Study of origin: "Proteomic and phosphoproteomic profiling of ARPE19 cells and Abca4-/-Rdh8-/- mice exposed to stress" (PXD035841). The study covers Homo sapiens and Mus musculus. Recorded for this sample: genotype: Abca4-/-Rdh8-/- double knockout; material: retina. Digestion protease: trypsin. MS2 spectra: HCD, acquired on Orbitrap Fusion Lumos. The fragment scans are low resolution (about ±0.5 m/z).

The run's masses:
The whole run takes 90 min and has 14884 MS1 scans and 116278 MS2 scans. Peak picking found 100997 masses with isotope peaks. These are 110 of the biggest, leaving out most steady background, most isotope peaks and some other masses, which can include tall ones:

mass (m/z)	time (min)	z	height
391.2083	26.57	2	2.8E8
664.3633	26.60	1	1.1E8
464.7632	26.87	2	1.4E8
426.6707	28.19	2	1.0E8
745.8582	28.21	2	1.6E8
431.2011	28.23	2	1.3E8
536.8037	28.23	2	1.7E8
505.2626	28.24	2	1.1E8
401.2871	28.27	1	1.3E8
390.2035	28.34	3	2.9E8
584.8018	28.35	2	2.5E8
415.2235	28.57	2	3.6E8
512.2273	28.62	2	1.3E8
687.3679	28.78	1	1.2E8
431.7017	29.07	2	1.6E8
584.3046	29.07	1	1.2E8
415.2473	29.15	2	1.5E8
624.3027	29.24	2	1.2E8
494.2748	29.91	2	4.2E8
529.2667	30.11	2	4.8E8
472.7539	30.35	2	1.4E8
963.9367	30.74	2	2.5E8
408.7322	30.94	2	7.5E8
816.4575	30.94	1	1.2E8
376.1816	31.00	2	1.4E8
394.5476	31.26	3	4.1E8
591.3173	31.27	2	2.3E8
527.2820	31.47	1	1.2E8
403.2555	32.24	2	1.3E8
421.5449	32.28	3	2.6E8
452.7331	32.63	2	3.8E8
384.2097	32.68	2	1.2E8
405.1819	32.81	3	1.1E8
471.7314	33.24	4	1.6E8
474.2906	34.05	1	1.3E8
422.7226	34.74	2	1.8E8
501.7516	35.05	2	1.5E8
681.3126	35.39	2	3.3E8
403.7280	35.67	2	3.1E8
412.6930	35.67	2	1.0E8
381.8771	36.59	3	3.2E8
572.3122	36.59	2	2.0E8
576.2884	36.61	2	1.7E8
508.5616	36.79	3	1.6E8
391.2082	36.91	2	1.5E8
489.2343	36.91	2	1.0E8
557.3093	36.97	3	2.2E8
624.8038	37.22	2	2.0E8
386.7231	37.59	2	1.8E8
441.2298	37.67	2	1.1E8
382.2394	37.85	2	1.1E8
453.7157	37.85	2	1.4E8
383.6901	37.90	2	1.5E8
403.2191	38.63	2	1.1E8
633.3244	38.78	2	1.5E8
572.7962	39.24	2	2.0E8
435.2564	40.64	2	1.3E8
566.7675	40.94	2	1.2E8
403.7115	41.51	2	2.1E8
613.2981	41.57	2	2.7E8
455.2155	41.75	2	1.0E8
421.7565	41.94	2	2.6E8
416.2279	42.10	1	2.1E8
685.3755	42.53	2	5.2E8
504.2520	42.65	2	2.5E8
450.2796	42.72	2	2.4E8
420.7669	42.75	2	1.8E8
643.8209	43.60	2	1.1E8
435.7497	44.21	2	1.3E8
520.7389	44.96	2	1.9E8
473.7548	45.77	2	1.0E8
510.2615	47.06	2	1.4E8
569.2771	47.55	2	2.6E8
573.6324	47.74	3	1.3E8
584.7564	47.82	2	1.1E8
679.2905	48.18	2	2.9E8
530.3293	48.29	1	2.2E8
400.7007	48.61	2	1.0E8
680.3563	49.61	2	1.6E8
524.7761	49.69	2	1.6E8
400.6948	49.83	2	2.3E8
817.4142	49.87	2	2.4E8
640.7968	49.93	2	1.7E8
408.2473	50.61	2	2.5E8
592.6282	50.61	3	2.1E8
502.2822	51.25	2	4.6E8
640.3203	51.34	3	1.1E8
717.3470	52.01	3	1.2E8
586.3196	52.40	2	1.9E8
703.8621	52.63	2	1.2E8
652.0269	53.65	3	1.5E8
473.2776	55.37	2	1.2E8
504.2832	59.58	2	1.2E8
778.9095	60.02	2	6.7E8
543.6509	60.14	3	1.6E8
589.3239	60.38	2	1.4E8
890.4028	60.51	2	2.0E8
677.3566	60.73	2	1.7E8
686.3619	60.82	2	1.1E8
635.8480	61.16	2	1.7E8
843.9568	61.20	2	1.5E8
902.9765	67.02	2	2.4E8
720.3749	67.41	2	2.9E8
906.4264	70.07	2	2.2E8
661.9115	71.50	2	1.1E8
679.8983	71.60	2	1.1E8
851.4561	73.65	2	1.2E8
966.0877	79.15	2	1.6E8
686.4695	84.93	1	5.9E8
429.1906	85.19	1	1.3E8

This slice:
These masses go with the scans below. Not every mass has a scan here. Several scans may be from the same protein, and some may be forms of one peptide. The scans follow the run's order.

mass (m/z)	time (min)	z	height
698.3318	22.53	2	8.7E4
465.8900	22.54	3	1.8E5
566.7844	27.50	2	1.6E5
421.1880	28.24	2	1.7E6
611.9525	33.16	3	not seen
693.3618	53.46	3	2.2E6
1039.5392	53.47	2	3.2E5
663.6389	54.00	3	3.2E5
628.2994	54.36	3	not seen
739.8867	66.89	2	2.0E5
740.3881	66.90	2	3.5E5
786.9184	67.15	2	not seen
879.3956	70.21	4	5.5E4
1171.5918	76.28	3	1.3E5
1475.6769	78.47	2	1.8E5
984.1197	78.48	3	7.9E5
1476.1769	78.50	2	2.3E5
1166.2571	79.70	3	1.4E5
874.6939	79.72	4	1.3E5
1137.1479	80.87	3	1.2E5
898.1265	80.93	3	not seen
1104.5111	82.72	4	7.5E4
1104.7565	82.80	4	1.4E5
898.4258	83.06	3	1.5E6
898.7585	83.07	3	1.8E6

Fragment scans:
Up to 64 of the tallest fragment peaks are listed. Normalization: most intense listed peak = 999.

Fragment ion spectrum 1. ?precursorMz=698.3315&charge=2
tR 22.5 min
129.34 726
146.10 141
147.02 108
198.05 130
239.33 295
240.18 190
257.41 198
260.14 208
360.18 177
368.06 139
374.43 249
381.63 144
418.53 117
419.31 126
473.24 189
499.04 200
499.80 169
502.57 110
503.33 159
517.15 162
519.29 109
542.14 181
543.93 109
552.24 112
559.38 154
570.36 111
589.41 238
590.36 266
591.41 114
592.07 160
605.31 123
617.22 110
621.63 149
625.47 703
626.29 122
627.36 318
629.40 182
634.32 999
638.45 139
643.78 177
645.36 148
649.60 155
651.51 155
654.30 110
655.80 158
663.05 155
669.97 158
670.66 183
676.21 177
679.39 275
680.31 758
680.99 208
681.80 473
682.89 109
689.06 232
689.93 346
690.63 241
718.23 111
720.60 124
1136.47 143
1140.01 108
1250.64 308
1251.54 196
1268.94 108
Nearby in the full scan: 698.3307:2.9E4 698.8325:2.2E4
Annotated peaks: 260.14 y2+ | 374.43 y3+ | 589.41 y5+ | 570.36 y10++ | 634.32 y11++ | 257.41 b2+ | 473.24 b4+ | 1136.47 b10+ | 1250.64 y11-NH3+ | 239.33 b2-H2O+ | 625.47 b11++ or y11-H2O++ | 1251.54 y11-NH3+ isotope
Match: KQESSC(+57.02)SSQNIK (99%)

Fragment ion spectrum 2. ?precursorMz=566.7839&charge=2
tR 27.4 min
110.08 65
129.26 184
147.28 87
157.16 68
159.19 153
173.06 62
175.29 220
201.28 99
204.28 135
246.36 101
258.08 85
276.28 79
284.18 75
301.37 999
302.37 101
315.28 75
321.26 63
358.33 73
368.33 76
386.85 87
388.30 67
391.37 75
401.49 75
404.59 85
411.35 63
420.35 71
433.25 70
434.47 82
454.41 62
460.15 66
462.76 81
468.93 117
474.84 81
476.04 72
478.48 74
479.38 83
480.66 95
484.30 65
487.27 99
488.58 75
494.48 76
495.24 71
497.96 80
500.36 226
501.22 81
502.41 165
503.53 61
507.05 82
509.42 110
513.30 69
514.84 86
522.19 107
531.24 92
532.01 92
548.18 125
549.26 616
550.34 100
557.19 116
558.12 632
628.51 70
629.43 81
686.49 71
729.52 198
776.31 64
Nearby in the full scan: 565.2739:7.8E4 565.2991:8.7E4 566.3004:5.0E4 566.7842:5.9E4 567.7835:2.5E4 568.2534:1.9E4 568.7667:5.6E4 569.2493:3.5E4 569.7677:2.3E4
Annotated peaks: 147.28 y1+ | 204.28 y2+ | 301.37 y3+ | 500.36 y5+ | 628.51 y6+ | 729.52 y7+ | 159.19 b2+ | 246.36 b3+ | 129.26 y1-H2O+ | 411.35 y4-H2O+ | 315.28 b4-H2O+ | 487.27 b6-H2O+ | 686.49 b8-H2O+ | 558.12 precursor-H2O++ | 501.22 y5+ isotope
Match: TGSSATQAQPGK (99%)

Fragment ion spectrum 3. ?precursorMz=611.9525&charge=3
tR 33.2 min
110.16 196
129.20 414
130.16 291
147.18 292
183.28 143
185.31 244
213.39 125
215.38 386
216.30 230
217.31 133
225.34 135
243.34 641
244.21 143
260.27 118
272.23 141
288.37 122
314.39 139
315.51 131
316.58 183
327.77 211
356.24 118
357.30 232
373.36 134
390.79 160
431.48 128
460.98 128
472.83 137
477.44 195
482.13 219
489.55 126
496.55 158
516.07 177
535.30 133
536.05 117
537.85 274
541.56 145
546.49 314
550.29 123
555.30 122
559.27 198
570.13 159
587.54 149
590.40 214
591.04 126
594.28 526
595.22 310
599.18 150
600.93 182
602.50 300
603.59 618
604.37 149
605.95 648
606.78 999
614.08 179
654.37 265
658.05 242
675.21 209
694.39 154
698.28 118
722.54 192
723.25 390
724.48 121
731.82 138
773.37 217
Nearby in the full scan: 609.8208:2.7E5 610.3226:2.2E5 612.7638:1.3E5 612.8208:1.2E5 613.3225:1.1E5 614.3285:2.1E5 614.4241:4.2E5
Annotated peaks: 147.18 y1+ | 260.27 y2+ | 357.30 y3+ | 654.37 y6+ | 460.98 y8++ | 496.55 y9++ | 658.05 y12++ | 722.54 y13++ | 591.04 b10++ | 129.20 y1-H2O+ | 605.95 precursor-H2O+++ | 110.16 H immonium
Match: EC(+57.02)TEGEHAEHPTVPLK (70%)

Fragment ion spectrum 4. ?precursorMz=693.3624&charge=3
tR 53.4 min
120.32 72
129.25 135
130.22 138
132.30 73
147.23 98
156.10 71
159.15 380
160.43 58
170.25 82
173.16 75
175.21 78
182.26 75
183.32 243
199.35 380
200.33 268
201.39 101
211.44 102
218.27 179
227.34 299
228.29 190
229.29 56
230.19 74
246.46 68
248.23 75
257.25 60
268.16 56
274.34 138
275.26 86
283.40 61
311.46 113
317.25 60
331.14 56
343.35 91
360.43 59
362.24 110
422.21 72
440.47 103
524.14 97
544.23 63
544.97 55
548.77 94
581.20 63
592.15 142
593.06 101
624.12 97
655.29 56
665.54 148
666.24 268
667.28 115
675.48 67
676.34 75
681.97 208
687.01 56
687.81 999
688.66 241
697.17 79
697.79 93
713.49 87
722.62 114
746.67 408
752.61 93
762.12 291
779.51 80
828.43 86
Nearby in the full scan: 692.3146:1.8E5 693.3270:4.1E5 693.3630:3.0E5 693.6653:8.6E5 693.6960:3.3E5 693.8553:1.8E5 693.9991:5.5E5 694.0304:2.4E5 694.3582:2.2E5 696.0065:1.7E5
Annotated peaks: 175.21 y1+ | 746.67 y6+ | 524.14 y9++ | 624.12 y11++ | 697.79 y12++ | 762.12 y13++ | 268.16 b3-NH3+ | 257.25 a3+
Match: QVGATVEFTVGDKPVNNFR (95%)

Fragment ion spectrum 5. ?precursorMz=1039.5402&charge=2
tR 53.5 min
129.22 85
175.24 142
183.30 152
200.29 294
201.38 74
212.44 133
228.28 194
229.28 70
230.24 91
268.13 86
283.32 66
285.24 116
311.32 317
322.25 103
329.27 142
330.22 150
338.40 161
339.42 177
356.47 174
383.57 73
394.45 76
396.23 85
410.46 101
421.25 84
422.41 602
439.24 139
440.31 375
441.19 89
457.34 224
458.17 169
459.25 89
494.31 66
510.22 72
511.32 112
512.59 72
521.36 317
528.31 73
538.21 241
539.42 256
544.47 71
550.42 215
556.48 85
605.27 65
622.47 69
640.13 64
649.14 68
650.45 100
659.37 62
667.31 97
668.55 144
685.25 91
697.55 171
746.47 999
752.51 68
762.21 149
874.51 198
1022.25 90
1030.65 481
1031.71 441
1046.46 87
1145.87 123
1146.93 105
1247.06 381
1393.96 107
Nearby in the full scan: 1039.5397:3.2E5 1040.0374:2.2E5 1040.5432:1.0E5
The same neutral mass as scan 4, in a different charge state and at about the same time. The peaks in common include that scan's y1+, y6+, y12++ and y13++.
Annotated peaks: 175.24 y1+ | 322.25 y2+ | 550.42 y4+ | 746.47 y6+ | 874.51 y7+ | 1145.87 y10+ | 1393.96 y12+ | 697.55 y12++ | 762.21 y13++ | 228.28 b2+ | 285.24 b3+ | 356.47 b4+ | 457.34 b5+ | 556.48 b6+ | 268.13 b3-NH3+ | 338.40 b4-H2O+ | 339.42 b4-NH3+ | 440.31 b5-NH3+ | 539.42 b6-NH3+ | 668.55 b7-NH3+ | 200.29 a2+ | 528.31 a6+ | 1030.65 precursor-H2O++ | 441.19 b5-NH3+ isotope | 1146.93 y10+ isotope
Match: QVGATVEFTVGDKPVNNFR (99%)

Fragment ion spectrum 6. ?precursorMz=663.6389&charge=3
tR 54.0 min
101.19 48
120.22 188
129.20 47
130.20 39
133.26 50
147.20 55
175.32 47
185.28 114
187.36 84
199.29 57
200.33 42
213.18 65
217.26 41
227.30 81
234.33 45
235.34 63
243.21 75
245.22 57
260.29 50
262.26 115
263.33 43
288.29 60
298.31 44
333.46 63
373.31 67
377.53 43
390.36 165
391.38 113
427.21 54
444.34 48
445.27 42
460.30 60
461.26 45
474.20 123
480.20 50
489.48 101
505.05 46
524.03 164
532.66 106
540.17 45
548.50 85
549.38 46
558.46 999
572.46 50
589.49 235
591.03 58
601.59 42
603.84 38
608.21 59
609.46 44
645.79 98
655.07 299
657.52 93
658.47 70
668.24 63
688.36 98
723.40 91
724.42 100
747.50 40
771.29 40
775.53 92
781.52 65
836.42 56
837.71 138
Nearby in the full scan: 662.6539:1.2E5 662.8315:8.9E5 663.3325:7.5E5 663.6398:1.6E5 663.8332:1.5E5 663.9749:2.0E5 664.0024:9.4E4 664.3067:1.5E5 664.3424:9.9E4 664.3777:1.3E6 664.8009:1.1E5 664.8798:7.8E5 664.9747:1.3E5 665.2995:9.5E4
Annotated peaks: 175.32 y1+ | 288.29 y2+ | 474.20 y4+ | 589.49 y5+ | 688.36 y6+ | 775.53 y7+ | 548.50 y9++ | 668.24 b6+ | 781.52 b7+
Match: MDGHVQLIC(+57.02)C(+57.02)SVDGEIR (99%)

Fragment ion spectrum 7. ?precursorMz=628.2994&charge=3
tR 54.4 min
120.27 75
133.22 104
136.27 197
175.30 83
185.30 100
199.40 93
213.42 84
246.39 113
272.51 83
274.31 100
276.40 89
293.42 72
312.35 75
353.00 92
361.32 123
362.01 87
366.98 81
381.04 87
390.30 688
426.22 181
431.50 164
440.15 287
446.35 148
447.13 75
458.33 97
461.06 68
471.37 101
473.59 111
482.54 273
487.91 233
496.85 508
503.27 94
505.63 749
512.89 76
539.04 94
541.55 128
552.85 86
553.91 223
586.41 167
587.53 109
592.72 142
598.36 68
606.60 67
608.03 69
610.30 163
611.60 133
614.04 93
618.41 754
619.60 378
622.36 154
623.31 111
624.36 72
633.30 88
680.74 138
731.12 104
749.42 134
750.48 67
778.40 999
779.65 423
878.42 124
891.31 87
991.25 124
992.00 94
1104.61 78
Annotated peaks: 175.30 y1+ | 390.30 y3+ | 618.41 y5+ | 778.40 y6+ | 446.35 y7++ | 458.33 b4+ | 586.41 b5+ | 749.42 b6+ | 878.42 b7+ | 1104.61 b9+ | 552.85 b9++ | 622.36 precursor-H2O+++ | 136.27 Y immonium | 619.60 y5+ isotope | 750.48 b6+ isotope
Match: ADRDQYELLC(+57.02)LDNTR with an M+1 precursor (90%)

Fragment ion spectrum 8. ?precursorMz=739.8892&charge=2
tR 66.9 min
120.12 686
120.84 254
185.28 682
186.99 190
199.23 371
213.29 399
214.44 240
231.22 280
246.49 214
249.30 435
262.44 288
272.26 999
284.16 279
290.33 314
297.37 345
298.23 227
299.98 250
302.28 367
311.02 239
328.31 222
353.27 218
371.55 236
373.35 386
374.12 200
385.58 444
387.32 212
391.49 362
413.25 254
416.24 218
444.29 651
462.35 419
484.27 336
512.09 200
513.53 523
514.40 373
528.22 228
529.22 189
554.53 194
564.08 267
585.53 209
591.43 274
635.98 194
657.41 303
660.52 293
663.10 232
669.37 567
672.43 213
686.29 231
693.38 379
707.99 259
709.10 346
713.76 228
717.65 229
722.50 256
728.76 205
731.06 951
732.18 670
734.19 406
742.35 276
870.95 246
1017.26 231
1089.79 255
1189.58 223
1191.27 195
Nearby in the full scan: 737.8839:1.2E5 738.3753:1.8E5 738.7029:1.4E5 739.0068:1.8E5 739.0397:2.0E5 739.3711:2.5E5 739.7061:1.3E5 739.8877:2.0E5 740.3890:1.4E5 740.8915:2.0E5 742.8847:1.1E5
Annotated peaks: 272.26 y2+ | 385.58 y3+ | 513.53 y4+ | 371.55 y6++ | 290.33 b3+ | 391.49 b4+ | 462.35 b5+ | 373.35 b4-H2O+ | 444.29 b5-H2O+ | 591.43 b6-H2O+ | 262.44 a3+ | 1189.58 y10+ or b11-H2O+ | 731.06 precursor-H2O++ | 120.12 F immonium
Match: AAFTAFEEVQLPR (99%)

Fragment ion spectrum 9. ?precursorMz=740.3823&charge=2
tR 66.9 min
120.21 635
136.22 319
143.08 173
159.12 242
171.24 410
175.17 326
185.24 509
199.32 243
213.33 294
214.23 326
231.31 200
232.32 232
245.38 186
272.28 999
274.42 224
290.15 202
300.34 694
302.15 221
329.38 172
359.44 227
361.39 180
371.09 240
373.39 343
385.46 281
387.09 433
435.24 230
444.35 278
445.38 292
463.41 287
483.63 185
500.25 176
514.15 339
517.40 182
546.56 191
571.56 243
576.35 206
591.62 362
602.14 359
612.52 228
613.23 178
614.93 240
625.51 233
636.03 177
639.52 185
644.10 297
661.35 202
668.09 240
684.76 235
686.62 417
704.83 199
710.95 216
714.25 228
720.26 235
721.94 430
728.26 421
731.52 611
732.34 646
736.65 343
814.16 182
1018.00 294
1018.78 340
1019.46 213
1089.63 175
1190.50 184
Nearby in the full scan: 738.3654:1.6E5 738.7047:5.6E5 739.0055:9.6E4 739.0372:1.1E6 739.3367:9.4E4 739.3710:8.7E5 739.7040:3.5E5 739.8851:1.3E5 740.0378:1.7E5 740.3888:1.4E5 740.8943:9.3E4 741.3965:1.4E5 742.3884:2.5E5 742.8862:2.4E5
Compared with scan 8, the neutral mass is about 0.99 Da heavier. The peaks in common include that scan's b3+, y2+ and y3+.
Annotated peaks: 175.17 y1+ | 272.28 y2+ | 385.46 y3+ | 514.15 y4+ | 613.23 y5+ | 1018.78 y8+ | 1089.63 y9+ | 704.83 y12++ | 143.08 b2+ | 290.15 b3+ | 373.39 b4-H2O+ | 444.35 b5-H2O+ | 720.26 b7-H2O+ | 1190.50 y10+ or b11-H2O+ | 731.52 precursor-H2O++ | 732.34 precursor-NH3++ | 120.21 F immonium
Match: AAFTAFEEVQ(+0.98)LPR (98%)

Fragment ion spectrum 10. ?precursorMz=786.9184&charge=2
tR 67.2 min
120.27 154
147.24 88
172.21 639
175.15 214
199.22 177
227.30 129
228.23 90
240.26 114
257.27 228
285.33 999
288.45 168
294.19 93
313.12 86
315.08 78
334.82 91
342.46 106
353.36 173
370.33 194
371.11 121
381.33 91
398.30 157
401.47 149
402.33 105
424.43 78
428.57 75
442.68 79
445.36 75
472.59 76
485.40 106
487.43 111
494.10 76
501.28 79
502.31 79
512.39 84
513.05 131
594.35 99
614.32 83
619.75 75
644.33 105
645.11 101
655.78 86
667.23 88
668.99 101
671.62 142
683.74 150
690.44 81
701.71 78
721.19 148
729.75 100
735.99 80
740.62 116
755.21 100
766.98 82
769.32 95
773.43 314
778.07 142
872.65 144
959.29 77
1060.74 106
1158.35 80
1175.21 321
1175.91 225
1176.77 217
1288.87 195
Annotated peaks: 175.15 y1+ | 288.45 y2+ | 401.47 y3+ | 644.33 y5+ | 773.43 y6+ | 872.65 y7+ | 1060.74 y9+ | 1175.91 y10+ | 1288.87 y11+ | 172.21 b2+ | 285.33 b3+ | 398.30 b4+ | 614.32 b6+ | 381.33 b4-NH3+ | 257.27 a3+ | 370.33 a4+ | 485.40 a5+ | 778.07 precursor-H2O++
Match: GNLLDTSVEQDLIR (99%)

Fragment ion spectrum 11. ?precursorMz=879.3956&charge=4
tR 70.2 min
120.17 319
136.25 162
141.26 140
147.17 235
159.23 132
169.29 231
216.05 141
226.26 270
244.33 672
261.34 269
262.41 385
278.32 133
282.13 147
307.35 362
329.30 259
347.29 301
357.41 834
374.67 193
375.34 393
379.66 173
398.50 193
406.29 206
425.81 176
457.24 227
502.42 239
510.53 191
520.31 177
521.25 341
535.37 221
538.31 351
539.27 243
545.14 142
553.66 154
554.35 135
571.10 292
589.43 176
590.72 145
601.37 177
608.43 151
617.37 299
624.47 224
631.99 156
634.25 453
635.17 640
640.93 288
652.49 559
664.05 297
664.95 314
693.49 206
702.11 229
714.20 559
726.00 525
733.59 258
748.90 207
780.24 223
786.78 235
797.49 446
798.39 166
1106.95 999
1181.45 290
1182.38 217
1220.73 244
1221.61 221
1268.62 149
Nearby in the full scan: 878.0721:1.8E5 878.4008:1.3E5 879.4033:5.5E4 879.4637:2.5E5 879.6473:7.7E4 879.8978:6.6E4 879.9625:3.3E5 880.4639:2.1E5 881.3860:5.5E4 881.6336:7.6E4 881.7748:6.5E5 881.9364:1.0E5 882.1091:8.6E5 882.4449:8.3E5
Annotated peaks: 147.17 y1+ | 307.35 y2+ | 406.29 y3+ | 535.37 y4+ | 1268.62 y10+ | 797.49 b7+ | 714.20 b12++ | 608.43 b16+++ | 702.11 b19+++ | 726.00 b20+++ | 1181.45 b22++ | 120.17 F immonium | 798.39 b7+ isotope
Match: AHC(+57.02)LSEVEHDTM(+15.99)PADLPAIAADFVEDQEVC(+57.02)K with an M+1 precursor (45%) or AHC(+57.02)LSEVEHDTM(+15.99)PADLPAIAADFVEDQ(+0.98)EVC(+57.02)K (10%)
The 1 Da shift has two readings: isotope or deamidation.

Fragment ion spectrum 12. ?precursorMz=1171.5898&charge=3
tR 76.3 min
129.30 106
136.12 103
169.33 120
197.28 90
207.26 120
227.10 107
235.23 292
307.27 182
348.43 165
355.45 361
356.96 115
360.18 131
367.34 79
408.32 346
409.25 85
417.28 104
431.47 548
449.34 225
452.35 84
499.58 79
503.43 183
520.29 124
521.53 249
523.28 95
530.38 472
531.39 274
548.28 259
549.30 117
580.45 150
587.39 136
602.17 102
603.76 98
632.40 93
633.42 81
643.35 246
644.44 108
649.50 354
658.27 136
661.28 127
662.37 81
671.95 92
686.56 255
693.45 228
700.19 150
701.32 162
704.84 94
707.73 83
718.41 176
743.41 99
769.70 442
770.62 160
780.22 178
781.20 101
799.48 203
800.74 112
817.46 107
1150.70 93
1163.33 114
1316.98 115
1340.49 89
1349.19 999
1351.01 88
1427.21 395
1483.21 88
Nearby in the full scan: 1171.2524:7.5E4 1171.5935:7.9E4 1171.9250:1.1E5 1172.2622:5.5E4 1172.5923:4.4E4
Annotated peaks: 307.27 y2+ | 408.32 y3+ | 521.53 y4+ | 649.50 y5+ | 769.70 y13++ | 1483.21 y27++ | 235.23 b2+ | 348.43 b3+ | 449.34 b4+ | 548.28 b5+ | 718.41 b7+ | 817.46 b8+ | 129.30 y1-H2O+ | 503.43 y4-H2O+ | 632.40 y5-NH3+ | 431.47 b4-H2O+ | 530.38 b5-H2O+ | 1150.70 b22-H2O++ | 207.26 a2+ | 136.12 Y immonium | 409.25 y3+ isotope | 549.30 b5+ isotope
Match: AYLTVLGVPEKPQISGFSSPVM(+15.99)EGDLMQLTC(+57.02)K with an M+1 precursor (80%)

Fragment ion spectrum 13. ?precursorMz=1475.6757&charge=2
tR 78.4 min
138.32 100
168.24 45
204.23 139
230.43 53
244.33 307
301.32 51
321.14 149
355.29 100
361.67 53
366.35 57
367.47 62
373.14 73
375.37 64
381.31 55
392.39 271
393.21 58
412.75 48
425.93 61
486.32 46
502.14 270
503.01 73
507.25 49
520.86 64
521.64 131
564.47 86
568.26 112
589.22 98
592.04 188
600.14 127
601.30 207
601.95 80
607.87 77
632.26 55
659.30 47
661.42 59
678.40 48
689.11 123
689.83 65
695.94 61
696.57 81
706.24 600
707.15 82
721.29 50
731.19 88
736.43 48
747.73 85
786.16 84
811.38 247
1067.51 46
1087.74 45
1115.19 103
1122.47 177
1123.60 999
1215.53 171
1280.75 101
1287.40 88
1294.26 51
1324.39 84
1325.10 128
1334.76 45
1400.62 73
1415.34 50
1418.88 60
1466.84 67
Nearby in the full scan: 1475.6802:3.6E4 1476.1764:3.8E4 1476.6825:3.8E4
Annotated peaks: 244.33 y2+ | 373.14 y3+ | 502.14 y4+ | 601.30 y5+ | 811.38 y7+ | 1215.53 y10+ | 321.14 b2+ | 392.39 b3+ | 592.04 b5+ | 706.24 b6+ | 355.29 y3-H2O+ | 689.11 b6-NH3+ | 786.16 b7-NH3+ | 678.40 a6+ | 1466.84 precursor-H2O++ | 393.21 b3+ isotope | 707.15 b6+ isotope
Match: C(+57.02)C(+57.02)AEANPPAC(+57.02)YGTVLAEFQPLVEEPK (90%)

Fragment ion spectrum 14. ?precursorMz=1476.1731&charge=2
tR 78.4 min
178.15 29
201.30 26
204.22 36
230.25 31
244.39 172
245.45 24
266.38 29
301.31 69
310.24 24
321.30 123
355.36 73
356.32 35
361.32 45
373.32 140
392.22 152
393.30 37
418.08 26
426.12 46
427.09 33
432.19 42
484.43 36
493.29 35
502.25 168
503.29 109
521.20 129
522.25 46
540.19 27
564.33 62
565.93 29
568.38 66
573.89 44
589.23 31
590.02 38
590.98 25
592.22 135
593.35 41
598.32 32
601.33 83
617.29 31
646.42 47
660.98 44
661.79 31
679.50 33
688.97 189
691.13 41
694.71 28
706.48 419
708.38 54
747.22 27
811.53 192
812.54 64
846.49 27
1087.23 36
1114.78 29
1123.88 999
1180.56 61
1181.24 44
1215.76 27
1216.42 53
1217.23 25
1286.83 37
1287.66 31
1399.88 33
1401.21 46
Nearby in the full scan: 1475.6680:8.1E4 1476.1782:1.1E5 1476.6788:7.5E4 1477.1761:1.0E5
Against scan 13, the neutral mass is about 0.99 Da heavier. The peaks in common include that scan's b3+, b5+, b6+, y2+, y3+, y4+, y5+ and y7+.
Annotated peaks: 244.39 y2+ | 373.32 y3+ | 502.25 y4+ | 601.33 y5+ | 811.53 y7+ | 1123.88 y20++ | 321.30 b2+ | 392.22 b3+ | 521.20 b4+ | 592.22 b5+ | 706.48 b6+ | 355.36 y3-H2O+ | 484.43 y4-H2O+ | 493.29 a4+ | 564.33 a5+ | 393.30 b3+ isotope | 522.25 b4+ isotope | 593.35 b5+ isotope | 812.54 y7+ isotope
Match: C(+57.02)C(+57.02)AEANPPAC(+57.02)YGTVLAEFQ(+0.98)PLVEEPK (80%) or C(+57.02)C(+57.02)AEANPPAC(+57.02)YGTVLAEFQPLVEEPK with an M+1 precursor (10%)
The 1 Da shift has two readings: isotope or deamidation.

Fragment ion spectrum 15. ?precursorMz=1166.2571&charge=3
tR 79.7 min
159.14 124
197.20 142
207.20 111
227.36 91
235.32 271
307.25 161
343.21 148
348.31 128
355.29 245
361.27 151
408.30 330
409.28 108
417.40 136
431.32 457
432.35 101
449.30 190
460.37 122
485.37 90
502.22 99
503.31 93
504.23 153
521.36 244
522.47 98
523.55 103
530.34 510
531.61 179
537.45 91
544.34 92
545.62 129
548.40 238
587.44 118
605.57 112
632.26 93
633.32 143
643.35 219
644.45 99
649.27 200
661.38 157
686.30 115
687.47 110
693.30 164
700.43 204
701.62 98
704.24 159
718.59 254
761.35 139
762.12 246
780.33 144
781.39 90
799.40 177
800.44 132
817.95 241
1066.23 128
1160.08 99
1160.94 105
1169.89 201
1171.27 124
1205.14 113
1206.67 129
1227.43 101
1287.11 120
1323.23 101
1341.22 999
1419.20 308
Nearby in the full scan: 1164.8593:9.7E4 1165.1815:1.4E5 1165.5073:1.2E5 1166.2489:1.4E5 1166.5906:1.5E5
Annotated peaks: 307.25 y2+ | 408.30 y3+ | 521.36 y4+ | 649.27 y5+ | 780.33 y6+ | 1227.43 y22++ | 235.32 b2+ | 348.31 b3+ | 449.30 b4+ | 548.40 b5+ | 661.38 b6+ | 718.59 b7+ | 431.32 b4-H2O+ | 530.34 b5-H2O+ | 700.43 b7-H2O+ | 207.20 a2+ | 1160.08 precursor-H2O+++ | 409.28 y3+ isotope | 432.35 b4-H2O+ isotope | 522.47 y4+ isotope | 701.62 b7-H2O+ isotope | 781.39 y6+ isotope
Match: AYLTVLGVPEKPQISGFSSPVMEGDLMQLTC(+57.02)K with an M+1 precursor (70%) or AYLTVLGVPEKPQ(+0.98)ISGFSSPVMEGDLMQLTC(+57.02)K (10%)

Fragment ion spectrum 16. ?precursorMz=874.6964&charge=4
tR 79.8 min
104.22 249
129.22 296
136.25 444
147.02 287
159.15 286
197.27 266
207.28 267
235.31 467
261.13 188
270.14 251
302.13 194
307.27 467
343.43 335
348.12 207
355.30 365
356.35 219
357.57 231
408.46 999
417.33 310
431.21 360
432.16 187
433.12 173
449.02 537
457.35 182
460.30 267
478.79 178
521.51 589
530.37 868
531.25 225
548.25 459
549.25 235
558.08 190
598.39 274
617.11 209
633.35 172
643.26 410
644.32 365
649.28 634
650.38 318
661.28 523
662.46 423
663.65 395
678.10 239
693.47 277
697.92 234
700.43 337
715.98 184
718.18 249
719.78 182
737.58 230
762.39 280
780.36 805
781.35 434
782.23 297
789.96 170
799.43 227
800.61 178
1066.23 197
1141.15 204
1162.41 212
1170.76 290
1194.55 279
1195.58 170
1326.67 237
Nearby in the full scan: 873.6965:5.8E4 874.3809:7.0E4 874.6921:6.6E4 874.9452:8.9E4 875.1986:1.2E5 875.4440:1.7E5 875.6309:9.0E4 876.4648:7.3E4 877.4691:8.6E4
Annotated peaks: 147.02 y1+ | 307.27 y2+ | 408.46 y3+ | 521.51 y4+ | 261.13 y4++ | 649.28 y5+ | 780.36 y6+ | 1194.55 y10+ | 235.31 b2+ | 348.12 b3+ | 548.25 b5+ | 661.28 b6+ | 762.39 y6-H2O+ | 431.21 b4-H2O+ | 530.37 b5-H2O+ | 700.43 b7-H2O+ | 633.35 a6+ | 799.43 b8-H2O+ or b15++ | 104.22 M immonium | 136.25 Y immonium | 531.25 b5-H2O+ isotope | 650.38 y5+ isotope | 781.35 y6+ isotope | 1195.58 y10+ isotope
Match: AYLTVLGVPEKPQISGFSSPVMEGDLMQLTC(+57.02)K (90%)

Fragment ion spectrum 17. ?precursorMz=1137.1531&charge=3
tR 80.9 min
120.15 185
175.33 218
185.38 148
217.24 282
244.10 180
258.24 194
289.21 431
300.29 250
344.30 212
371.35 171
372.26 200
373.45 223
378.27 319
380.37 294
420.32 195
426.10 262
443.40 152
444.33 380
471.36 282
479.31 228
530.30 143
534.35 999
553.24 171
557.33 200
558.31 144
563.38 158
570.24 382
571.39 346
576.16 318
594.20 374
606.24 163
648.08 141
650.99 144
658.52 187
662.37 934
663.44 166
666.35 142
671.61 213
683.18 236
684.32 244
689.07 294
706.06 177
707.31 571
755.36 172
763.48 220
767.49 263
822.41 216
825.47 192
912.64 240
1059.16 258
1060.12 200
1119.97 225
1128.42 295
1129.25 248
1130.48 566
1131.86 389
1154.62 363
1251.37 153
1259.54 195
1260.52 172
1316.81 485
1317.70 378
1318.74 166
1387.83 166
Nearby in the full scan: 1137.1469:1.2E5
Annotated peaks: 175.33 y1+ | 289.21 y2+ | 420.32 y3+ | 534.35 y4+ | 662.37 y5+ | 825.47 y6+ | 912.64 y7+ | 530.30 y8++ | 1130.48 y9+ | 1259.54 y10+ | 1316.81 y11+ | 1387.83 y12+ | 1128.42 y20++ | 217.24 b2+ | 479.31 b4+ | 594.20 b5+ | 707.31 b6+ | 822.41 b7+ | 1154.62 b10+ | 1251.37 b11+ | 576.16 b5-H2O+ | 120.15 F immonium | 663.44 y5+ isotope | 1260.52 y10+ isotope | 1317.70 y11+ isotope
Match: SEFDDIDMSNPNC(+57.02)VVIADAGEAFSYQNMNR (99%)

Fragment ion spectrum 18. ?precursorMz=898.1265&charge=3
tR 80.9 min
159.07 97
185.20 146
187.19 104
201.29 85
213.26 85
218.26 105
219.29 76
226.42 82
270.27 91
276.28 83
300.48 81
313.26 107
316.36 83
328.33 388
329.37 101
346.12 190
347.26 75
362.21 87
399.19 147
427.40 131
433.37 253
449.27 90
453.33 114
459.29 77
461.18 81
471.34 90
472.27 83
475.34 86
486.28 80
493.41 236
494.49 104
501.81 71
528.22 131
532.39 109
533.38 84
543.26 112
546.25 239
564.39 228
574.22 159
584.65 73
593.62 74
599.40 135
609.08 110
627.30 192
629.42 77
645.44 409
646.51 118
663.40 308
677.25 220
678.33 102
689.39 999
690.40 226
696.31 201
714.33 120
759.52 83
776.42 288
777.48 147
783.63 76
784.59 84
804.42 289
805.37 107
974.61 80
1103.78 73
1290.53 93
Annotated peaks: 218.26 y2+ | 346.12 y3+ | 493.41 y4+ | 689.39 y6+ | 804.42 y7+ | 974.61 y9+ | 1103.78 y10+ | 213.26 b2+ | 328.33 b3+ | 427.40 b4+ | 645.44 b6+ | 776.42 b7+ | 475.34 y4-H2O+ | 627.30 b6-H2O+ | 185.20 a2+ | 574.22 b5+ or y5-H2O+ | 494.49 y4+ isotope | 646.51 b6+ isotope | 690.40 y6+ isotope | 777.48 b7+ isotope | 805.37 y7+ isotope
Match: VIDVFAMPQSGTGVSVEAVDPVFQAK with an M+1 precursor (70%) or VIDVFAMPQ(+0.98)SGTGVSVEAVDPVFQAK (15%)

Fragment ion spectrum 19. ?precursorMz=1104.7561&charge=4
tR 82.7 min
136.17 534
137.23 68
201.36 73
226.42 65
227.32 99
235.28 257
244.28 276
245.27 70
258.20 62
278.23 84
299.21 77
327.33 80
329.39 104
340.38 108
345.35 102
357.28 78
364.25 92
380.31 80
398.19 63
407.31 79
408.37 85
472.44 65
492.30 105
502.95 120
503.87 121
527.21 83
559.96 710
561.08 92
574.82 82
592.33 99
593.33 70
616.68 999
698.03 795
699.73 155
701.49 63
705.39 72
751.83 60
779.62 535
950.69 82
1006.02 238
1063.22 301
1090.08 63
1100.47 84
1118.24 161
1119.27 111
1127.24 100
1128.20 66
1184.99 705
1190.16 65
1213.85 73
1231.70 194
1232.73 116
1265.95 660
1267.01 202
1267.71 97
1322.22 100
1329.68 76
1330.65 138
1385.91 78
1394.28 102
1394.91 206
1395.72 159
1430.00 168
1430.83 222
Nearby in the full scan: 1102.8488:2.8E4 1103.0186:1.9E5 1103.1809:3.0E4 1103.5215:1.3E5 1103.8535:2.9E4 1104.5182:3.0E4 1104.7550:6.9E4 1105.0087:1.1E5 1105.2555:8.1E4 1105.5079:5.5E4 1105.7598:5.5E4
Annotated peaks: 244.28 y2+ | 345.35 y3+ | 705.39 y6+ | 574.82 y10++ | 1006.02 y17++ | 1127.24 y19++ | 751.83 y19+++ | 1265.95 y21++ | 1329.68 y22++ | 1394.28 y23++ | 1430.00 y24++ | 235.28 b2+ | 398.19 b3+ | 559.96 b9++ | 1231.70 b10+ | 616.68 b10++ | 698.03 b11++ | 226.42 y2-H2O+ | 227.32 y2-NH3+ | 327.33 y3-H2O+ | 1330.65 y12-H2O+ | 1118.24 y19-H2O++ | 380.31 b3-H2O+ | 527.21 b4-H2O+ | 1213.85 b10-H2O+ | 779.62 b12++ or b6+ | 136.17 Y immonium | 1232.73 b10+ isotope
Match: HPYFYAPELLYYAEQYNEILTQC(+57.02)C(+57.02)AEADKESC(+57.02)LTPK with an M+1 precursor (65%) or HPYFYAPELLYYAEQYN(+0.98)EILTQC(+57.02)C(+57.02)AEADKESC(+57.02)LTPK (15%) or HPYFYAPELLYYAEQYNEILTQ(+0.98)C(+57.02)C(+57.02)AEADKESC(+57.02)LTPK (5%)

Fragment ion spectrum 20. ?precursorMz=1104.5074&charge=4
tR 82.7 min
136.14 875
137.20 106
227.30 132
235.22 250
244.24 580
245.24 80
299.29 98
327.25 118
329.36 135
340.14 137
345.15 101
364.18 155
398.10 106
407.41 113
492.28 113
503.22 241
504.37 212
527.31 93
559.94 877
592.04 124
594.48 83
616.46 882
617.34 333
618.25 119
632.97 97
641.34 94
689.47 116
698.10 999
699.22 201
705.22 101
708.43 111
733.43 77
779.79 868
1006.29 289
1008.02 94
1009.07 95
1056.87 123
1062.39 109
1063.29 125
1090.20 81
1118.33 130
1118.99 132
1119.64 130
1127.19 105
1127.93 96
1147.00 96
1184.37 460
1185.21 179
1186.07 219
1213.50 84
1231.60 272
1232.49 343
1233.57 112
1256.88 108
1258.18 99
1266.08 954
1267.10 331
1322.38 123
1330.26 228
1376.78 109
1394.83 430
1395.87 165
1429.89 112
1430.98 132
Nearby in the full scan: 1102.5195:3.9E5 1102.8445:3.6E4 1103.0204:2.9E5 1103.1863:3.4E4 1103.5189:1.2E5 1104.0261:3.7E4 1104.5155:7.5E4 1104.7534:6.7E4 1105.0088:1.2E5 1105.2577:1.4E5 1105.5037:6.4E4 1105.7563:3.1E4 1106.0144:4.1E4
Annotated peaks: 244.24 y2+ | 345.15 y3+ | 705.22 y6+ | 1006.29 y17++ | 1127.19 y19++ | 1184.37 y20++ | 1429.89 y24++ | 1008.02 y25+++ | 235.22 b2+ | 398.10 b3+ | 708.43 b5+ | 503.22 b8++ | 559.94 b9++ | 1231.60 b10+ | 616.46 b10++ | 698.10 b11++ | 779.79 b12++ | 1147.00 b18++ | 227.30 y2-NH3+ | 327.25 y3-H2O+ | 1256.88 y21-H2O++ | 527.31 b4-H2O+ | 1376.78 b11-H2O+ | 1062.39 y26+++ or y18++ | 136.14 Y immonium
Match: HPYFYAPELLYYAEQYNEILTQC(+57.02)C(+57.02)AEADKESC(+57.02)LTPK (99%)

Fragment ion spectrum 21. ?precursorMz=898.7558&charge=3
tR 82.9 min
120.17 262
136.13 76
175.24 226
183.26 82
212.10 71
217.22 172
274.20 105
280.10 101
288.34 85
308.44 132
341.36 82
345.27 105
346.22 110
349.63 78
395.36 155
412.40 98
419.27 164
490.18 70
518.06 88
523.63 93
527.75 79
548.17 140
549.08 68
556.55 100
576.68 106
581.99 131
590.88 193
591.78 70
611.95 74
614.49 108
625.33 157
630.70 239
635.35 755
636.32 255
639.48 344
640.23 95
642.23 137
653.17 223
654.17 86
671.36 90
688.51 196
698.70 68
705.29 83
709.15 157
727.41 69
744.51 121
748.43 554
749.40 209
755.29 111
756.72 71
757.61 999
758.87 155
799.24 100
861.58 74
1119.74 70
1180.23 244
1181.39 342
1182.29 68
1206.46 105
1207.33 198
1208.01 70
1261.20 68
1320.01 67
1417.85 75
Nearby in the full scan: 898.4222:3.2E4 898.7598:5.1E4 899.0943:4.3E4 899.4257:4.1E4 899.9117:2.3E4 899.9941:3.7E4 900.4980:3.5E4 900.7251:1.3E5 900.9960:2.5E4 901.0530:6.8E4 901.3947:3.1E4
Annotated peaks: 175.24 y1+ | 288.34 y2+ | 419.27 y3+ | 548.17 y4+ | 635.35 y5+ | 748.43 y6+ | 861.58 y7+ | 1119.74 y9+ | 709.15 y12++ | 757.61 y13++ | 642.23 b5+ | 755.29 b6+ | 590.88 b9++ | 639.48 b10++ | 744.51 b12++ | 727.41 a6+ | 120.17 F immonium | 136.13 Y immonium | 549.08 y4+ isotope | 636.32 y5+ isotope | 749.40 y6+ isotope
Match: NTC(+57.02)EHIYDFPPLSEELISEMIR with an M+1 precursor (40%) or N(+0.98)TC(+57.02)EHIYDFPPLSEELISEMIR (30%)
The 1 Da shift has two readings: isotope or deamidation.

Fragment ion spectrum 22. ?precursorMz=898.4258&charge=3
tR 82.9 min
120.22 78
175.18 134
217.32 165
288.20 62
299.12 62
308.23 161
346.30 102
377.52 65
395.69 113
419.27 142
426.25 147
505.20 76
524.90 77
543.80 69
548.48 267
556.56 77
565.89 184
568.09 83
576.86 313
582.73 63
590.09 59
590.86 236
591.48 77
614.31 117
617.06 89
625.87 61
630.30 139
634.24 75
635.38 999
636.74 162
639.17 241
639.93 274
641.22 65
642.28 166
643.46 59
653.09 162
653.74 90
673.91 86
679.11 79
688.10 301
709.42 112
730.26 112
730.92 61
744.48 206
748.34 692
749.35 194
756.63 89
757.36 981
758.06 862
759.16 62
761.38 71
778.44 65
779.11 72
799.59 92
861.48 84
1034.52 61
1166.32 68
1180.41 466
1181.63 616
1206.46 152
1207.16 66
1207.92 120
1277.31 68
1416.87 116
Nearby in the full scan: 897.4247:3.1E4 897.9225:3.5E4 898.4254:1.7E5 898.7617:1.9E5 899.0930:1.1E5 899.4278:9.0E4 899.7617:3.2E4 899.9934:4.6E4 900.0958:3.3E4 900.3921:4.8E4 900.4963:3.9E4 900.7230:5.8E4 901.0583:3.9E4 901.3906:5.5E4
Annotated peaks: 175.18 y1+ | 288.20 y2+ | 419.27 y3+ | 548.48 y4+ | 635.38 y5+ | 748.34 y6+ | 861.48 y7+ | 1206.46 y10+ | 1416.87 y12+ | 757.36 y13++ | 505.20 b4+ | 642.28 b5+ | 1180.41 b9+ | 590.86 b9++ | 639.17 b10++ | 688.10 b11++ | 744.48 b12++ | 779.11 b13-H2O++ | 614.31 a5+ | 120.22 F immonium | 643.46 b5+ isotope | 749.35 y6+ isotope
Match: NTC(+57.02)EHIYDFPPLSEELISEMIR (99%)

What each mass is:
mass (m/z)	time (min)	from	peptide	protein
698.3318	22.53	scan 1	KQESSC(+57.02)SSQNIK	Appl2
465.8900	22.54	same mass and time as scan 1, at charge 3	KQESSC(+57.02)SSQNIK	Appl2
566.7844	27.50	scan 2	TGSSATQAQPGK	Tcof1
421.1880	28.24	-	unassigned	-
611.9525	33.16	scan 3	EC(+57.02)TEGEHAEHPTVPLK (uncertain)	Trim2, if the peptide is right
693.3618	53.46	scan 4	QVGATVEFTVGDKPVNNFR	Unc119
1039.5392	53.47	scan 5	QVGATVEFTVGDKPVNNFR	Unc119
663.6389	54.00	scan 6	MDGHVQLIC(+57.02)C(+57.02)SVDGEIR	Bbs2
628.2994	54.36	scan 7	ADRDQYELLC(+57.02)LDNTR with an M+1 precursor	Tf
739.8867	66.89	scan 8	AAFTAFEEVQLPR	Ccdc124
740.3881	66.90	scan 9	AAFTAFEEVQ(+0.98)LPR	Ccdc124
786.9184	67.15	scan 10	GNLLDTSVEQDLIR	Bbs2
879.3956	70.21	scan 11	AHC(+57.02)LSEVEHDTM(+15.99)PADLPAIAADFVEDQEVC(+57.02)K with an M+1 precursor (only a guess)	Alb, if the peptide is right
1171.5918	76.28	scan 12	AYLTVLGVPEKPQISGFSSPVM(+15.99)EGDLMQLTC(+57.02)K with an M+1 precursor (uncertain)	Cadm2, if the peptide is right
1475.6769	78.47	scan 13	C(+57.02)C(+57.02)AEANPPAC(+57.02)YGTVLAEFQPLVEEPK	Alb
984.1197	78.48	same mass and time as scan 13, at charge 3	C(+57.02)C(+57.02)AEANPPAC(+57.02)YGTVLAEFQPLVEEPK	Alb
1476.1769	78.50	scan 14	C(+57.02)C(+57.02)AEANPPAC(+57.02)YGTVLAEFQ(+0.98)PLVEEPK (uncertain)	Alb
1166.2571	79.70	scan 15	AYLTVLGVPEKPQISGFSSPVMEGDLMQLTC(+57.02)K with an M+1 precursor (uncertain)	Cadm2, if the peptide is right
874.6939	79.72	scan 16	AYLTVLGVPEKPQISGFSSPVMEGDLMQLTC(+57.02)K	Cadm2
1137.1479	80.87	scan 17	SEFDDIDMSNPNC(+57.02)VVIADAGEAFSYQNMNR	Lhpp
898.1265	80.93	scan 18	VIDVFAMPQSGTGVSVEAVDPVFQAK with an M+1 precursor (modification uncertain)	Psmd14
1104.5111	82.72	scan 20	HPYFYAPELLYYAEQYNEILTQC(+57.02)C(+57.02)AEADKESC(+57.02)LTPK	Alb
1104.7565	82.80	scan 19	HPYFYAPELLYYAEQYNEILTQC(+57.02)C(+57.02)AEADKESC(+57.02)LTPK with an M+1 precursor (modification uncertain)	Alb
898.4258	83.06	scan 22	NTC(+57.02)EHIYDFPPLSEELISEMIR	Unc119
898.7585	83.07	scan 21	NTC(+57.02)EHIYDFPPLSEELISEMIR with an M+1 precursor (only a guess)	Unc119, if the peptide is right

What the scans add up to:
- Scans 4, 5 and 22: 2 peptides of Protein unc-119 homolog A (Unc119, Q9Z2R6). These scans cover residues 142-160 and 188-209 of its 240 residues. Scan 21 may belong here too.
- Scans 6 and 10: 2 peptides of BBSome complex member BBS2 (Bbs2, Q9CWF6). These scans cover residues 299-315 and 326-339 of its 721 residues.
- Scans 13, 14, 19 and 20: 2 peptides of Albumin (Alb, P07724). These scans cover residues 170-205 and 384-409 of its 608 residues. Scan 11 may belong here too.